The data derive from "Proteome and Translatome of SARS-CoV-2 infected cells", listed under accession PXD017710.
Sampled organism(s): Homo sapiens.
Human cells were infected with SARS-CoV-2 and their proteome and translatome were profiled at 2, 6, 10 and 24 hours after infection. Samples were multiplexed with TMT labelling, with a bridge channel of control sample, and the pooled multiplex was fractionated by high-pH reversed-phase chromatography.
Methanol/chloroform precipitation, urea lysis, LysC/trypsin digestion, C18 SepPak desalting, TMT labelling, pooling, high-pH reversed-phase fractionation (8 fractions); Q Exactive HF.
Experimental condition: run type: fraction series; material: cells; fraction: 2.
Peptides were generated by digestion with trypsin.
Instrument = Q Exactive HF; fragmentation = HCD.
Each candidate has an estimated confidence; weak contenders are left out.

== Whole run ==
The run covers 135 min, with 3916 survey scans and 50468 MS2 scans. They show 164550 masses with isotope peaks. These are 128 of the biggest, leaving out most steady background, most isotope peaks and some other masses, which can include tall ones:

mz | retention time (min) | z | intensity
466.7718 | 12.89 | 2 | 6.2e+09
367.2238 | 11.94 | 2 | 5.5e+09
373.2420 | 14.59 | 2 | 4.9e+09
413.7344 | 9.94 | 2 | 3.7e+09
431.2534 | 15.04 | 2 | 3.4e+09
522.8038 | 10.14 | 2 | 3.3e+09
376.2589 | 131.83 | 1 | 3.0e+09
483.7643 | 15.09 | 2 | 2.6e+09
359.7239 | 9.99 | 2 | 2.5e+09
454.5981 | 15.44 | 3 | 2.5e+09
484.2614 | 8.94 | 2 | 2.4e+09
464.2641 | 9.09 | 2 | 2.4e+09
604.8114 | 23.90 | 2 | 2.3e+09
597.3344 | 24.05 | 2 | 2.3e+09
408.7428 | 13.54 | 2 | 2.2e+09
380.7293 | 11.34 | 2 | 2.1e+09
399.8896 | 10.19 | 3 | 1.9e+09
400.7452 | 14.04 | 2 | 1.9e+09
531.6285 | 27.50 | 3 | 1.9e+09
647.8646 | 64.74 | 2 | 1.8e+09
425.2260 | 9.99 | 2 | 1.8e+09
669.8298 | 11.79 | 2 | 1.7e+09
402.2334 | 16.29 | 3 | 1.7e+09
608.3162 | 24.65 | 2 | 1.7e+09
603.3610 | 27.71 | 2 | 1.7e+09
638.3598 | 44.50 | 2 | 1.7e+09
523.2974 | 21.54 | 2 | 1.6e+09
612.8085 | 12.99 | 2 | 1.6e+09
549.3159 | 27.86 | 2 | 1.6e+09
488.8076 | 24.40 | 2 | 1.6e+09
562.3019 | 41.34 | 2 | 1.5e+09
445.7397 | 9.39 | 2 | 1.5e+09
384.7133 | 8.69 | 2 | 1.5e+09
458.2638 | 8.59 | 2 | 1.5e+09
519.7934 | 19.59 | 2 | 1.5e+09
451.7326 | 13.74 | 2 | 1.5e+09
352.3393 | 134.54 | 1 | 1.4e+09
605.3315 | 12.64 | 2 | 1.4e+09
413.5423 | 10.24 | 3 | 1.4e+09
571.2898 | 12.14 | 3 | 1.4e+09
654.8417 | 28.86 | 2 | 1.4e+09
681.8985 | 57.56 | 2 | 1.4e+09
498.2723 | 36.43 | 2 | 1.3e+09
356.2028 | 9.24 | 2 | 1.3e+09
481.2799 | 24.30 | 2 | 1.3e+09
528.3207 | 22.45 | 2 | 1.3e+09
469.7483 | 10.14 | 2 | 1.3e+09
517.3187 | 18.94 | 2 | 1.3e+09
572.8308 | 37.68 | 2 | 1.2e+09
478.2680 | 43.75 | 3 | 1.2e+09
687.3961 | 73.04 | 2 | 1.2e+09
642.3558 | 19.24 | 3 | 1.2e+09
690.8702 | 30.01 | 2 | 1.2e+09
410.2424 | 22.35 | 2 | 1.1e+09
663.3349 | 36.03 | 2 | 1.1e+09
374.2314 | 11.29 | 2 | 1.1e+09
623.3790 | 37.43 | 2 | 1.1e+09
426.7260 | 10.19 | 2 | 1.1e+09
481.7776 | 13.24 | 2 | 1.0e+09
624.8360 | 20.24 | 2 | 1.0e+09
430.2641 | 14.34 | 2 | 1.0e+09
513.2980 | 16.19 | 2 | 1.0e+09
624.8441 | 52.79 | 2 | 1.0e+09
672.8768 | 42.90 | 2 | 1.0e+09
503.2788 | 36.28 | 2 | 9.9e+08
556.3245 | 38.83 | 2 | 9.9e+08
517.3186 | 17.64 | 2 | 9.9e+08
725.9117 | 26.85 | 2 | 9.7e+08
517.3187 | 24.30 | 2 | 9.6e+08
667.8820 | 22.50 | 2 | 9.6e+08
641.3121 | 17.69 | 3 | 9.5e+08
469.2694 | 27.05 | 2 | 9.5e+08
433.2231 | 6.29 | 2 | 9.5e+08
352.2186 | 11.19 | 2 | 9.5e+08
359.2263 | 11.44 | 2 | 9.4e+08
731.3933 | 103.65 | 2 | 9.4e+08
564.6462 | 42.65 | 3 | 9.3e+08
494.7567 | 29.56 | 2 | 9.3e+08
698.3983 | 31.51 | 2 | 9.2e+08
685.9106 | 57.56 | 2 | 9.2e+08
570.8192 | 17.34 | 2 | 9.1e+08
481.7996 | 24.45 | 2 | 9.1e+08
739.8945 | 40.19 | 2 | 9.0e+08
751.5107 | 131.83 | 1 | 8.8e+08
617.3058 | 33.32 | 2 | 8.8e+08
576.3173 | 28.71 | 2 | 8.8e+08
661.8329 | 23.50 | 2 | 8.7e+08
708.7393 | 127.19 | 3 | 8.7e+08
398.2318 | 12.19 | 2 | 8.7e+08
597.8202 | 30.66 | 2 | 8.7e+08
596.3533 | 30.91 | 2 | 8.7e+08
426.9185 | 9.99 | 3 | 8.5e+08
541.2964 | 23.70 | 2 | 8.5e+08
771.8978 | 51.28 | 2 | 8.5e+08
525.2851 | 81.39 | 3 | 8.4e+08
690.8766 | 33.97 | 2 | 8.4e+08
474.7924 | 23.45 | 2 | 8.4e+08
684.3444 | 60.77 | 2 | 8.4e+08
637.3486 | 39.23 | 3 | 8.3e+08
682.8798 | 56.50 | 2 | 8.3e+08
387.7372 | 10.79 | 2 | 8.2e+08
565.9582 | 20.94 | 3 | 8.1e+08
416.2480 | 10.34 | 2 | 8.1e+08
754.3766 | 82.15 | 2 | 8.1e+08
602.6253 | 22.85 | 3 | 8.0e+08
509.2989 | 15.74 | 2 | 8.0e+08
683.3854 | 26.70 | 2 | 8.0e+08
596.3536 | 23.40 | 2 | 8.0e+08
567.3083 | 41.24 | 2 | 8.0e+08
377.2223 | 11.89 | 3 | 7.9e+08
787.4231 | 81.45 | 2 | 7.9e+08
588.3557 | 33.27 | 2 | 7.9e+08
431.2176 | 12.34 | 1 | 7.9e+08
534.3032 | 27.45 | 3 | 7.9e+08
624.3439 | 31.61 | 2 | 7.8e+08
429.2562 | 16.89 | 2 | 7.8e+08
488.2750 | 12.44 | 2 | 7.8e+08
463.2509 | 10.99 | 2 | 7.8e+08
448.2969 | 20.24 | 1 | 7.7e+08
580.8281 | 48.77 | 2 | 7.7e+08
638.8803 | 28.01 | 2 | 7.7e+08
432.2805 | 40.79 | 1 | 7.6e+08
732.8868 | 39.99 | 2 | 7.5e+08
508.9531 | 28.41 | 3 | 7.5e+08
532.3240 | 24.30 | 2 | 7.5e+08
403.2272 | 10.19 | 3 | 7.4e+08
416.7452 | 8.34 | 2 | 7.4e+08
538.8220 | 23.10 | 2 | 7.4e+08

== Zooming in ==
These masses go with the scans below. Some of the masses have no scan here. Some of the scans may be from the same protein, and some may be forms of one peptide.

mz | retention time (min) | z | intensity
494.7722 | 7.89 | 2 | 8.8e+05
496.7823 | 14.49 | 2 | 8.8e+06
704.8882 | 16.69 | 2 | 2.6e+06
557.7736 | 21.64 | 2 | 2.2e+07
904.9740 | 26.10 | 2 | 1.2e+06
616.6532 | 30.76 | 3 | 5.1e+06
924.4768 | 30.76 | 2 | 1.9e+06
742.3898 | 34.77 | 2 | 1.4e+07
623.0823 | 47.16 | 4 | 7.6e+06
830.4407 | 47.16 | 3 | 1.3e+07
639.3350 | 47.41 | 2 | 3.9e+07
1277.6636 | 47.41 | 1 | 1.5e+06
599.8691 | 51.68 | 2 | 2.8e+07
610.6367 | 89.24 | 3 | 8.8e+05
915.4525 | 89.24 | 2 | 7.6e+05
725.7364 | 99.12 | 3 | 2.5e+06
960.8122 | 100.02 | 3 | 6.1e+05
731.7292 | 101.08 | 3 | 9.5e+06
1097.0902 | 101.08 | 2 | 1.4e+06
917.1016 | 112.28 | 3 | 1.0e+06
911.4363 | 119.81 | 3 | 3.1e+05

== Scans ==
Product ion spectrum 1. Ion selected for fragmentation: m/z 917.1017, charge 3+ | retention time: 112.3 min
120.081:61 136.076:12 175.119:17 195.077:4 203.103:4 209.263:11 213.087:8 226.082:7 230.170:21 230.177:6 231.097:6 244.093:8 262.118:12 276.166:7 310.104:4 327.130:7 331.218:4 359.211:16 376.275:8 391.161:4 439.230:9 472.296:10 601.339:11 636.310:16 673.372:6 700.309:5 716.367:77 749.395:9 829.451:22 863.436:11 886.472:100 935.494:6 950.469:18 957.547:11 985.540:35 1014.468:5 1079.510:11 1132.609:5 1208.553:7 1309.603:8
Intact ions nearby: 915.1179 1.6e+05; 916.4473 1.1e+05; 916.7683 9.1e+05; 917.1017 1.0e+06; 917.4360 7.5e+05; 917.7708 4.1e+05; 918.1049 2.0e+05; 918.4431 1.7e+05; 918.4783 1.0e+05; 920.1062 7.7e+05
Proposed peptide: (tmt)-ELEDLGVFNETEESNLNM(ox)YTR picked at isotope +1 [confident]
From: ATPase family AAA domain-containing protein 2 (ATAD2, Q6PL18)
Fragment ions: 175.12 [y1] | 276.17 [y2] | 439.23 [y3] | 700.31 [y5] | 1014.47 [y8] | 359.21 [b1] | 472.30 [b2] | 601.34 [b3] | 716.37 [b4] | 829.45 [b5] | 886.47 [b6] | 985.54 [b7] | 1132.61 [b8] | 636.31 [y5-CH4SO] | 749.40 [y6-CH4SO] | 863.44 [y7-CH4SO] | 950.47 [y8-CH4SO] | 1079.51 [y9-CH4SO] | 1208.55 [y10-CH4SO] | 1309.60 [y11-CH4SO] | 331.22 [a1] | 957.55 [a7] | 203.10 [internal-ET-CO] | 213.09 [internal-ET-H2O] | 226.08 [internal-NE-H2O] | 231.10 [internal-ET] | 244.09 [internal-NE] | 262.12 [internal-FN] | 391.16 [internal-FNE] | 120.08 [F immonium] | 136.08 [Y immonium] | 230.17 [whole tag]

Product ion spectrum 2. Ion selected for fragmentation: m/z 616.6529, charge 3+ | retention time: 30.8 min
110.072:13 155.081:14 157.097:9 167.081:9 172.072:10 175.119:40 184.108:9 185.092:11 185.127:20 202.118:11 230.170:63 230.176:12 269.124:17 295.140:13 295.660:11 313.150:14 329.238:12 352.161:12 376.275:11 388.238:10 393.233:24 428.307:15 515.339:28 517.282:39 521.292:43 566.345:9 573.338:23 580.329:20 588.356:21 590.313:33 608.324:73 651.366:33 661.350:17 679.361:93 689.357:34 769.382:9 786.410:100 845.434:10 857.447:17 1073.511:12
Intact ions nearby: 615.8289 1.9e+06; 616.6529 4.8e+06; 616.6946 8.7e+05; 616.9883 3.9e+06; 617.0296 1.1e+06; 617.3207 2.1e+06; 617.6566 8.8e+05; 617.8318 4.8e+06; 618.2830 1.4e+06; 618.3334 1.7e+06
Proposed peptide: (tmt)-YQSAPSQAPGNTIER [confident]
From: Spermatogenesis-associated serine-rich protein 2 (SPATS2, Q86XZ4)
Fragment ions: 175.12 [y1] | 689.36 [y6] | 786.41 [y7] | 857.45 [y8] | 393.23 [b1] | 521.29 [b2] | 608.32 [b3] | 679.36 [b4] | 769.38 [y7-NH3] | 590.31 [b3-H2O] | 661.35 [b4-H2O] | 845.43 [b6-H2O] | 580.33 [a3] | 651.37 [a4] | 155.08 [internal-PG] | 157.10 [internal-PS-CO] | 167.08 [internal-PS-H2O] | 172.07 [internal-GN] | 185.09 [internal-PS] | 269.12 [internal-PGN] | 295.14 [internal-PSQ-H2O] | 313.15 [internal-PSQ] | 230.17 [whole tag]

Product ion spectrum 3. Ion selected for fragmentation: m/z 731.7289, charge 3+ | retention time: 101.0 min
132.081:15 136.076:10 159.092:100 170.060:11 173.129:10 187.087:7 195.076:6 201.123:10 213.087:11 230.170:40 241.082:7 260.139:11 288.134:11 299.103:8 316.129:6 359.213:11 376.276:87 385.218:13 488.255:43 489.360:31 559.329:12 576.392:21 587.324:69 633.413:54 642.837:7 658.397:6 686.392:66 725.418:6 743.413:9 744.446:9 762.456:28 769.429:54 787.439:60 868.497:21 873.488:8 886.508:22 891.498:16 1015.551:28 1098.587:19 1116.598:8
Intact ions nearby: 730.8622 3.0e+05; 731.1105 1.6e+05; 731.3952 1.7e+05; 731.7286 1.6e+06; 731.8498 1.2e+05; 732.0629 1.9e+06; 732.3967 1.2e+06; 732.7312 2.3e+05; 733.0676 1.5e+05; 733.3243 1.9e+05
Proposed peptide: (tmt)-EEVVTVETWQ(deam)EGSLK(tmt) [confident]
From: Glutathione S-transferase P (GSTP1, P09211)
Fragment ions: 376.28 [y1] | 489.36 [y2] | 576.39 [y3] | 633.41 [y4] | 762.46 [y5] | 891.50 [y6] | 359.21 [b1] | 488.26 [b2] | 587.32 [b3] | 686.39 [b4] | 787.44 [b5] | 886.51 [b6] | 1015.55 [b7] | 1116.60 [b8] | 744.45 [y5-H2O] | 873.49 [y6-H2O] | 769.43 [b5-H2O] | 868.50 [b6-H2O] | 1098.59 [b8-H2O] | 559.33 [a3] | 658.40 [a4] | 173.13 [internal-VT-CO] | 201.12 [internal-VT] | 260.14 [internal-TW-CO] | 288.13 [internal-TW] | 316.13 [internal-WQ(deam)] | 159.09 [W immonium] | 230.17 [whole tag]

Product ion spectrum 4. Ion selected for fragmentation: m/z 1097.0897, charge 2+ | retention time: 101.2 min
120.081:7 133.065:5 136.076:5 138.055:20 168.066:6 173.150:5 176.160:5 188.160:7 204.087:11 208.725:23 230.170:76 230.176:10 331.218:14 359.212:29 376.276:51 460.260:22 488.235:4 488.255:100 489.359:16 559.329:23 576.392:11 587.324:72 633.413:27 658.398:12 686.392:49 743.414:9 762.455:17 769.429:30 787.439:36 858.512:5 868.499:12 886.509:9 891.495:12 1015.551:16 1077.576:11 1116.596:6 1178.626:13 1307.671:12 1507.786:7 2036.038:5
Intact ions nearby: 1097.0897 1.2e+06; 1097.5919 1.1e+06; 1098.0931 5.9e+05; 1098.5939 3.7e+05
The same neutral mass as scan 3, in a different charge state and at about the same time. The peaks in common include scan 3's b7, b8, y1, y2, y3, y4, y5 and y6.
Proposed peptide: (tmt)-EEVVTVETWQ(deam)EGSLK(tmt) [confident]
From: Glutathione S-transferase P (GSTP1, P09211)
Fragment ions: 376.28 [y1] | 489.36 [y2] | 576.39 [y3] | 633.41 [y4] | 762.46 [y5] | 891.50 [y6] | 1077.58 [y7] | 1178.63 [y8] | 1307.67 [y9] | 1507.79 [y11] | 359.21 [b1] | 488.26 [b2] | 587.32 [b3] | 686.39 [b4] | 787.44 [b5] | 886.51 [b6] | 1015.55 [b7] | 1116.60 [b8] | 769.43 [b5-H2O] | 868.50 [b6-H2O] | 331.22 [a1] | 460.26 [a2] | 559.33 [a3] | 658.40 [a4] | 858.51 [a6] | 230.17 [whole tag]

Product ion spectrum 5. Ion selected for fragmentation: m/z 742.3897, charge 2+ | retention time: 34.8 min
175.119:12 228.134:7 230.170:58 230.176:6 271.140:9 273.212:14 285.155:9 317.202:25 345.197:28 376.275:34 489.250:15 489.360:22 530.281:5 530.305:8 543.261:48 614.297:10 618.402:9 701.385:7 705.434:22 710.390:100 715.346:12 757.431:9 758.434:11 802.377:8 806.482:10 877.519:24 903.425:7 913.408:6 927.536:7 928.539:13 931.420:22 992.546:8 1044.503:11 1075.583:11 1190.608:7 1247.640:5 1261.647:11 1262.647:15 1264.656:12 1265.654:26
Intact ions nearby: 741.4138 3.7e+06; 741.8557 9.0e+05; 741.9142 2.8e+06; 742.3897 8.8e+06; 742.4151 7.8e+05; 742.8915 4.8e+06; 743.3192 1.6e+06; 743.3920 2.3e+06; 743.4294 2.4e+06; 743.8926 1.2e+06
Proposed peptide: (tmt)-DM(ox)DATSELK(tmt) [confident]
From: ER membrane protein complex subunit 5 (MMGT1, Q8N4V1)
Fragment ions: 376.28 [y1] | 489.36 [y2] | 618.40 [y3] | 705.43 [y4] | 806.48 [y5] | 877.52 [y6] | 992.55 [y7] | 345.20 [b1] | 1075.58 [y8-CH4SO] | 543.26 [b3-CH4SO] | 614.30 [b4-CH4SO] | 715.35 [b5-CH4SO] | 802.38 [b6-CH4SO] | 931.42 [b7-CH4SO] | 1044.50 [b8-CH4SO] | 317.20 [a1] | 710.39 [parent-CH4SO++] | 230.17 [whole tag]

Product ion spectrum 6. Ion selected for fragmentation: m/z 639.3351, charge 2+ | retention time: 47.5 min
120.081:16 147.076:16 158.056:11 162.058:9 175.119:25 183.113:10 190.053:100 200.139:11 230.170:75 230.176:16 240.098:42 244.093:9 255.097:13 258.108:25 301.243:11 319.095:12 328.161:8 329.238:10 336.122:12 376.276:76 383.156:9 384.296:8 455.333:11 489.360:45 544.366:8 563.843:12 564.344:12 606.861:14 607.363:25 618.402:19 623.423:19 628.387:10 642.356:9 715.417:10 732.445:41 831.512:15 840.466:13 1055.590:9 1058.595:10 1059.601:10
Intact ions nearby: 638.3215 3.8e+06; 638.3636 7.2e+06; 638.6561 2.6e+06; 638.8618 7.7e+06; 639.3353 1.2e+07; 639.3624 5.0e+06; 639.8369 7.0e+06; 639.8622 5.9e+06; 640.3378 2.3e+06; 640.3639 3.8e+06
Proposed peptide: (ac)-M(ox)EQVNELK(tmt) [confident]
From: Stress-induced-phosphoprotein 1 (STIP1, P31948)
Fragment ions: 376.28 [y1] | 489.36 [y2] | 618.40 [y3] | 732.45 [y4] | 831.51 [y5] | 190.05 [b1] | 319.10 [b2] | 715.42 [y4-NH3] | 255.10 [b2-CH4SO] | 383.16 [b3-CH4SO] | 162.06 [a1] | 240.10 [internal-EQ-H2O] | 244.09 [internal-NE] | 258.11 [internal-EQ] | 230.17 [whole tag]

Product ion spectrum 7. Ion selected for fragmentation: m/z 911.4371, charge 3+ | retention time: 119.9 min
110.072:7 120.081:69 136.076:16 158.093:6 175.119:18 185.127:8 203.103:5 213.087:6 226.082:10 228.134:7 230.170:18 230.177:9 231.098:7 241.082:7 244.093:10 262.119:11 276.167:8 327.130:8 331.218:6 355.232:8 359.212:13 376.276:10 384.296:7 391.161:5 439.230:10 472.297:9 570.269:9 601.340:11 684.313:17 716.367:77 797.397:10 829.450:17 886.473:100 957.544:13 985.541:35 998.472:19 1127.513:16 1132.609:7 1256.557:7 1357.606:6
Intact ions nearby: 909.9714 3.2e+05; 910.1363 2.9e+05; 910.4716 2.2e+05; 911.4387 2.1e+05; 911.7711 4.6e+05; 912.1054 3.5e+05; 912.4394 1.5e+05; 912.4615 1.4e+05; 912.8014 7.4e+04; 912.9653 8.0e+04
Proposed peptide: (tmt)-ELEDLGVFNETEESNLNMYTR [confident]
From: ATPase family AAA domain-containing protein 2 (ATAD2, Q6PL18)
Fragment ions: 175.12 [y1] | 276.17 [y2] | 439.23 [y3] | 570.27 [y4] | 684.31 [y5] | 797.40 [y6] | 998.47 [y8] | 1127.51 [y9] | 1256.56 [y10] | 1357.61 [y11] | 359.21 [b1] | 472.30 [b2] | 601.34 [b3] | 716.37 [b4] | 829.45 [b5] | 886.47 [b6] | 985.54 [b7] | 1132.61 [b8] | 158.09 [y1-NH3] | 331.22 [a1] | 957.54 [a7] | 203.10 [internal-ET-CO] | 213.09 [internal-ET-H2O] | 226.08 [internal-NE-H2O] | 228.13 [internal-NL] | 231.10 [internal-ET] | 244.09 [internal-NE] | 262.12 [internal-FN] | 391.16 [internal-FNE] | 120.08 [F immonium] | 136.08 [Y immonium] | 230.17 [whole tag]

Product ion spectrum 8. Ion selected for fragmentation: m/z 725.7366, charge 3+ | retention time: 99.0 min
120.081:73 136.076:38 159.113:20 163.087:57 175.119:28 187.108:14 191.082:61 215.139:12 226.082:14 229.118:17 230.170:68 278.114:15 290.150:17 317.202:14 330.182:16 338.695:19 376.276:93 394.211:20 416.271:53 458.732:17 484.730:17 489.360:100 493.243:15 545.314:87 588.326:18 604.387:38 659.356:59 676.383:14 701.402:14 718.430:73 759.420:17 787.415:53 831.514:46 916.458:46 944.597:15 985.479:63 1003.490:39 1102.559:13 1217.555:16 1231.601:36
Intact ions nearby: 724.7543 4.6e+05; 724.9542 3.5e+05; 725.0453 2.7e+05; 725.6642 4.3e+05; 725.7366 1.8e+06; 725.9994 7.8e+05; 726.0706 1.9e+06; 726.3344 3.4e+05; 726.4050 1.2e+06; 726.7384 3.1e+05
Proposed peptide: (tmt)-SVENQESVEIINDLK(tmt) [confident]
From: Protein ELYS (AHCTF1, Q8WYP5)
Fragment ions: 376.28 [y1] | 489.36 [y2] | 604.39 [y3] | 718.43 [y4] | 831.51 [y5] | 944.60 [y6] | 317.20 [b1] | 416.27 [b2] | 545.31 [b3] | 659.36 [b4] | 787.42 [b5] | 916.46 [b6] | 1003.49 [b7] | 1102.56 [b8] | 1231.60 [b9] | 701.40 [y4-NH3] | 985.48 [b7-H2O] | 759.42 [a5] | 159.11 [internal-SV-CO] | 187.11 [internal-SV] | 229.12 [internal-VE] | 230.17 [whole tag]

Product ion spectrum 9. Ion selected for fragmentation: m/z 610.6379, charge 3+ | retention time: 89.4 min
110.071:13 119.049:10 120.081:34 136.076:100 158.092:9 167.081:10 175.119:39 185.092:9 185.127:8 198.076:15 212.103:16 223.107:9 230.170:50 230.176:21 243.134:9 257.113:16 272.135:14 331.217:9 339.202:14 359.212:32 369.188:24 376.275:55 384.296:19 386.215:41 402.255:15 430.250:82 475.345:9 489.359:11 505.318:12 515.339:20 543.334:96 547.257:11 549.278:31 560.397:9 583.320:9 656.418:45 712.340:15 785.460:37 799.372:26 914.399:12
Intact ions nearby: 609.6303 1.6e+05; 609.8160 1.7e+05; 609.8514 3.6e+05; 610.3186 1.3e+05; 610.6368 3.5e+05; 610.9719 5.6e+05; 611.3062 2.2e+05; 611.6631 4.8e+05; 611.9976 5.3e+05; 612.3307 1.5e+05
Proposed peptide: (tmt)-EAILEMDSYYPNR [confident]
From: Pleckstrin homology domain-containing family G member 3 (PLEKHG3, A1L390)
Fragment ions: 175.12 [y1] | 386.22 [y3] | 549.28 [y4] | 712.34 [y5] | 799.37 [y6] | 914.40 [y7] | 359.21 [b1] | 430.25 [b2] | 543.33 [b3] | 656.42 [b4] | 785.46 [b5] | 158.09 [y1-NH3] | 272.14 [y2-NH3] | 369.19 [y3-NH3] | 331.22 [a1] | 402.26 [a2] | 515.34 [a3] | 185.13 [internal-AI] | 212.10 [internal-PN] | 243.13 [internal-LE] | 136.08 [Y immonium] | 230.17 [whole tag]

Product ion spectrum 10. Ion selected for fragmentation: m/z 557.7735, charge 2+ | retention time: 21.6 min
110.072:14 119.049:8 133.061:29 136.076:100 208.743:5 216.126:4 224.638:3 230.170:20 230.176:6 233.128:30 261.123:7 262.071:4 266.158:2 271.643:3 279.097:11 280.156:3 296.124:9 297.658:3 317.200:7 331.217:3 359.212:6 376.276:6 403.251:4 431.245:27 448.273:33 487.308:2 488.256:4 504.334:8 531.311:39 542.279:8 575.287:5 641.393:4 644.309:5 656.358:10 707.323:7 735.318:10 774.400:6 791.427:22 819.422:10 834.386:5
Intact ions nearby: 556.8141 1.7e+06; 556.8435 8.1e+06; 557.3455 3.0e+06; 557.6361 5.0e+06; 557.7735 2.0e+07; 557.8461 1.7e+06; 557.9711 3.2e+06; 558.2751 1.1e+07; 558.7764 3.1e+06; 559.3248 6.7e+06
Proposed peptide: unidentified

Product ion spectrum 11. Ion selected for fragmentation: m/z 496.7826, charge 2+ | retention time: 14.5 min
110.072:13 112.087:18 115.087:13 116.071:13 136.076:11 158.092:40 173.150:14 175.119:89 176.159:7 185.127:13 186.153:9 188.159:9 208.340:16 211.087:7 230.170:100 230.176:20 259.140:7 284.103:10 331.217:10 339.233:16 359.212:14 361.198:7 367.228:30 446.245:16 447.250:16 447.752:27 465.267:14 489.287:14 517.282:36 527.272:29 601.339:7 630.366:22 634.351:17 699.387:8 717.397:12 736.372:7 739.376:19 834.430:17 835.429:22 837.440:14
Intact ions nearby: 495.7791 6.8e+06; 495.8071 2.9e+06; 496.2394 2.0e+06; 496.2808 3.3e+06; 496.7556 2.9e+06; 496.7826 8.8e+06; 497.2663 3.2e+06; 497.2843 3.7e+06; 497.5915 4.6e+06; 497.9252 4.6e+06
Proposed peptide: (tmt)-ESALSTR [confident]
From: Pleckstrin homology domain-containing family G member 3 (PLEKHG3, A1L390)
Fragment ions: 175.12 [y1] | 634.35 [y6] | 359.21 [b1] | 446.25 [b2] | 517.28 [b3] | 630.37 [b4] | 717.40 [b5] | 158.09 [y1-NH3] | 259.14 [y2-NH3] | 699.39 [b5-H2O] | 331.22 [a1] | 489.29 [a3] | 112.09 [R-NH3 immonium] | 230.17 [whole tag]

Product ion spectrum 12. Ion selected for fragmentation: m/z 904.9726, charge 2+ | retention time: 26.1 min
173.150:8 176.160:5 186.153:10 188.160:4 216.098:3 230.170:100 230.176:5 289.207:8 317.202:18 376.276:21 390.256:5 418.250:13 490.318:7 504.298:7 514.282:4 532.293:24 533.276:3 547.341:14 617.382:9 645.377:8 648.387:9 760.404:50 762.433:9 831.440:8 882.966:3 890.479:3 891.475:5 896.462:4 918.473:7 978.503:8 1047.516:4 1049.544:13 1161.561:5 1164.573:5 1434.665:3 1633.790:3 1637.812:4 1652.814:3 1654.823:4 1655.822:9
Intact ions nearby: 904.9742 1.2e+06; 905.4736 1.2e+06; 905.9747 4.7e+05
Proposed peptide: (tmt)-STNLDASENTGNK(tmt) [confident]
From: Protein ELYS (AHCTF1, Q8WYP5)
Fragment ions: 376.28 [y1] | 490.32 [y2] | 547.34 [y3] | 648.39 [y4] | 762.43 [y5] | 891.48 [y6] | 978.50 [y7] | 1049.54 [y8] | 1164.57 [y9] | 317.20 [b1] | 418.25 [b2] | 532.29 [b3] | 645.38 [b4] | 760.40 [b5] | 831.44 [b6] | 918.47 [b7] | 1047.52 [b8] | 1161.56 [b9] | 514.28 [b3-H2O] | 289.21 [a1] | 390.26 [a2] | 504.30 [a3] | 617.38 [a4] | 890.48 [a7] | 896.46 [parent-NH3++] | 216.10 [internal-TN] | 230.17 [whole tag]

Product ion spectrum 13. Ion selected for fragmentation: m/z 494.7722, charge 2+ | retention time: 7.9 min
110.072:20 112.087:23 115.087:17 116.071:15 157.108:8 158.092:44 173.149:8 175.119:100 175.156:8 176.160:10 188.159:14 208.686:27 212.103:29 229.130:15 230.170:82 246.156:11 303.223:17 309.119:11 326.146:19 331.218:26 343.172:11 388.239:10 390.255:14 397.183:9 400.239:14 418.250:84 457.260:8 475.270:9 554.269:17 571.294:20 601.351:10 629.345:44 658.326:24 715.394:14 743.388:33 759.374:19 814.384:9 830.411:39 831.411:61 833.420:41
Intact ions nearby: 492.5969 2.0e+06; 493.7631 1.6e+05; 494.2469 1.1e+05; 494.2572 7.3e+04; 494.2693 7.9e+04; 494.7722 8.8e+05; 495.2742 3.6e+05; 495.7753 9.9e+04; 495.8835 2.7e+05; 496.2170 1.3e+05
Proposed peptide: (tmt)-TSPNNAR [confident]
From: Chromodomain Y-like protein (CDYL, Q9Y232)
Fragment ions: 175.12 [y1] | 246.16 [y2] | 571.29 [y5] | 658.33 [y6] | 331.22 [b1] | 418.25 [b2] | 629.35 [b4] | 743.39 [b5] | 157.11 [y1-H2O] | 158.09 [y1-NH3] | 229.13 [y2-NH3] | 343.17 [y3-NH3] | 554.27 [y5-NH3] | 400.24 [b2-H2O] | 303.22 [a1] | 390.26 [a2] | 601.35 [a4] | 715.39 [a5] | 212.10 [internal-PN] | 326.15 [internal-PNN] | 397.18 [internal-PNNA] | 112.09 [R-NH3 immonium] | 230.17 [whole tag]

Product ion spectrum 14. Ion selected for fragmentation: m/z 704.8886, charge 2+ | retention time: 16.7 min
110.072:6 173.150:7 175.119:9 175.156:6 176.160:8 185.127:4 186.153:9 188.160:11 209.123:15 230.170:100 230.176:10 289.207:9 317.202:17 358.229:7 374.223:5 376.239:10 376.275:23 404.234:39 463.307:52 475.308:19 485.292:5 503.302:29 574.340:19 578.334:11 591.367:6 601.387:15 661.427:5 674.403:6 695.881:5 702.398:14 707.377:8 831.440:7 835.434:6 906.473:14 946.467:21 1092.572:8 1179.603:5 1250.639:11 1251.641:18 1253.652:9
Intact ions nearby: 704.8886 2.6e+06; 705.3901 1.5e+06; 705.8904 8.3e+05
Proposed peptide: (tmt)-SSVAQEDSK(tmt) [confident]
From: Pleckstrin homology domain-containing family G member 3 (PLEKHG3, A1L390)
Fragment ions: 376.28 [y1] | 463.31 [y2] | 578.33 [y3] | 707.38 [y4] | 835.43 [y5] | 906.47 [y6] | 1092.57 [y8] | 317.20 [b1] | 404.23 [b2] | 503.30 [b3] | 574.34 [b4] | 702.40 [b5] | 831.44 [b6] | 946.47 [b7] | 485.29 [b3-H2O] | 289.21 [a1] | 376.24 [a2] | 475.31 [a3] | 674.40 [a5] | 695.88 [parent-H2O++] | 230.17 [whole tag]

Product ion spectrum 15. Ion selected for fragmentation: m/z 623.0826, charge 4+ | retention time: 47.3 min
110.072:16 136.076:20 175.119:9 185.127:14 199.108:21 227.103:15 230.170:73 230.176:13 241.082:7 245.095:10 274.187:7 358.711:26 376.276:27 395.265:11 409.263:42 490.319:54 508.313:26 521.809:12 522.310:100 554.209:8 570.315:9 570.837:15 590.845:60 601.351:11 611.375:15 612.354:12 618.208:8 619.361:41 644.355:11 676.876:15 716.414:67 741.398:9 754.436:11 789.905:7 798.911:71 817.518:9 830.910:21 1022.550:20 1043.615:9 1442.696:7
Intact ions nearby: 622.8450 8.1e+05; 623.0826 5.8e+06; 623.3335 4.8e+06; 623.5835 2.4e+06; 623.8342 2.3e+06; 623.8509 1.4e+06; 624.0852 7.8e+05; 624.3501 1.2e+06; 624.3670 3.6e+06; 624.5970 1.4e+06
Proposed peptide: (tmt)-ETK(tmt)PEPM(ox)EEDLPENK(tmt) [confident]
From: Stress-induced-phosphoprotein 1 (STIP1, P31948)
Fragment ions: 376.28 [y1] | 490.32 [y2] | 619.36 [y3] | 716.41 [y4] | 358.71 [y4++] | 817.52 [b3] | 409.26 [b3++] | 1043.62 [b5] | 522.31 [b5++] | 570.84 [b6++] | 644.36 [b7++] | 830.91 [b10++] | 601.35 [y3-H2O] | 199.11 [internal-PE-CO] | 227.10 [internal-PE] | 245.10 [internal-PM(ox)] | 618.21 [internal-PM(ox)EED] | 230.17 [whole tag]

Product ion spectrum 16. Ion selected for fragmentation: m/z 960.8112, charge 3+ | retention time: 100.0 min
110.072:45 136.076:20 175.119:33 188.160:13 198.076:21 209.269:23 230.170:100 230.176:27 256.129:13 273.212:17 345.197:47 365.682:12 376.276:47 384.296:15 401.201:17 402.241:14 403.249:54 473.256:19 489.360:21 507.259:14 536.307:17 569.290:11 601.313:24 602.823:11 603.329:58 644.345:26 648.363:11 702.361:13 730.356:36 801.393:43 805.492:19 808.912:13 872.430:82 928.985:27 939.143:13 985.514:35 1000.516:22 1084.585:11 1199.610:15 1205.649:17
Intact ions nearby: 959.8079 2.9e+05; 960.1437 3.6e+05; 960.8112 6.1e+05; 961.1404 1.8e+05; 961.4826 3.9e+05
Proposed peptide: (tmt)-DQQEAALVDM(ox)VN(deam)DGVEDLRC(cam)K(tmt) [leaning]; (tmt)-DQQEAALVDM(ox)VNDGVEDLRC(cam)K(tmt) picked at isotope +1 [doubtful]
A deamidated peptide is hard to tell from a heavier isotope of the unmodified one.
From: Glutathione S-transferase P (GSTP1, P09211)
Fragment ions (top candidate): 376.28 [y1] | 536.31 [y2] | 805.49 [y4] | 403.25 [y4++] | 1205.65 [y8] | 603.33 [y8++] | 345.20 [b1] | 473.26 [b2] | 601.31 [b3] | 730.36 [b4] | 801.39 [b5] | 872.43 [b6] | 985.51 [b7] | 1084.59 [b8] | 1199.61 [b9] | 702.36 [a4] | 230.17 [whole tag]

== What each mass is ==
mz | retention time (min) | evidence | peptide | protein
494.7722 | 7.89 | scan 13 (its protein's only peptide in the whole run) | (tmt)-TSPNNAR | CDYL (rests on one peptide)
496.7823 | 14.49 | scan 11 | (tmt)-ESALSTR | PLEKHG3
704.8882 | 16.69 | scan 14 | (tmt)-SSVAQEDSK(tmt) | PLEKHG3
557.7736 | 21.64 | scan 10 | unassigned | -
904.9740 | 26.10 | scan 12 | (tmt)-STNLDASENTGNK(tmt) | AHCTF1
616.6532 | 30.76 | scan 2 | (tmt)-YQSAPSQAPGNTIER | SPATS2
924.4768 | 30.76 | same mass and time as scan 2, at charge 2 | (tmt)-YQSAPSQAPGNTIER | SPATS2
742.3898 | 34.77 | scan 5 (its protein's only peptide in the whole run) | (tmt)-DM(ox)DATSELK(tmt) | MMGT1 (rests on one peptide)
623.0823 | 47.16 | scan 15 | (tmt)-ETK(tmt)PEPM(ox)EEDLPENK(tmt) | STIP1
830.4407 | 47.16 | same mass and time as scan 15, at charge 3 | (tmt)-ETK(tmt)PEPM(ox)EEDLPENK(tmt) | STIP1
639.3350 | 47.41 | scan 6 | (ac)-M(ox)EQVNELK(tmt) | STIP1
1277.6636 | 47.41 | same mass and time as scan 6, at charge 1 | (ac)-M(ox)EQVNELK(tmt) | STIP1
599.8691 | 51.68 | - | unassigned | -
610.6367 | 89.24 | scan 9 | (tmt)-EAILEMDSYYPNR | PLEKHG3
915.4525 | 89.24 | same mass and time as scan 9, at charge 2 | (tmt)-EAILEMDSYYPNR | PLEKHG3
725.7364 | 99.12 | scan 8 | (tmt)-SVENQESVEIINDLK(tmt) | AHCTF1
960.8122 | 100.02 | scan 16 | (tmt)-DQQEAALVDM(ox)VN(deam)DGVEDLRC(cam)K(tmt) (uncertain) | GSTP1
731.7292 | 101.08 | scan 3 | (tmt)-EEVVTVETWQ(deam)EGSLK(tmt) | GSTP1
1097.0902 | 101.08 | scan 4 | (tmt)-EEVVTVETWQ(deam)EGSLK(tmt) | GSTP1
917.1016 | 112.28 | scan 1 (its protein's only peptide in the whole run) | (tmt)-ELEDLGVFNETEESNLNM(ox)YTR picked at isotope +1 | ATAD2 (rests on one peptide)
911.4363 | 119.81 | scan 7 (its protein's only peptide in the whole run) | (tmt)-ELEDLGVFNETEESNLNMYTR | ATAD2 (rests on one peptide)

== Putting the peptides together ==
- Scans 3, 4 and 16: 2 peptides of Glutathione S-transferase P (GSTP1, P09211). These scans cover residues 31-45 and 83-103 of its 210 residues.
- Scans 6 and 15: 2 peptides of Stress-induced-phosphoprotein 1 (STIP1, P31948). These scans cover residues 1-8 and 208-222 of its 543 residues.
- Scans 8 and 12: 2 peptides of Protein ELYS (AHCTF1, Q8WYP5). These scans cover residues 1878-1892 and 1908-1920 of its 2266 residues.
- Scans 9, 11 and 14: 3 peptides of Pleckstrin homology domain-containing family G member 3 (PLEKHG3, A1L390). These scans cover residues 407-419, 617-625 and 706-712 of its 1219 residues.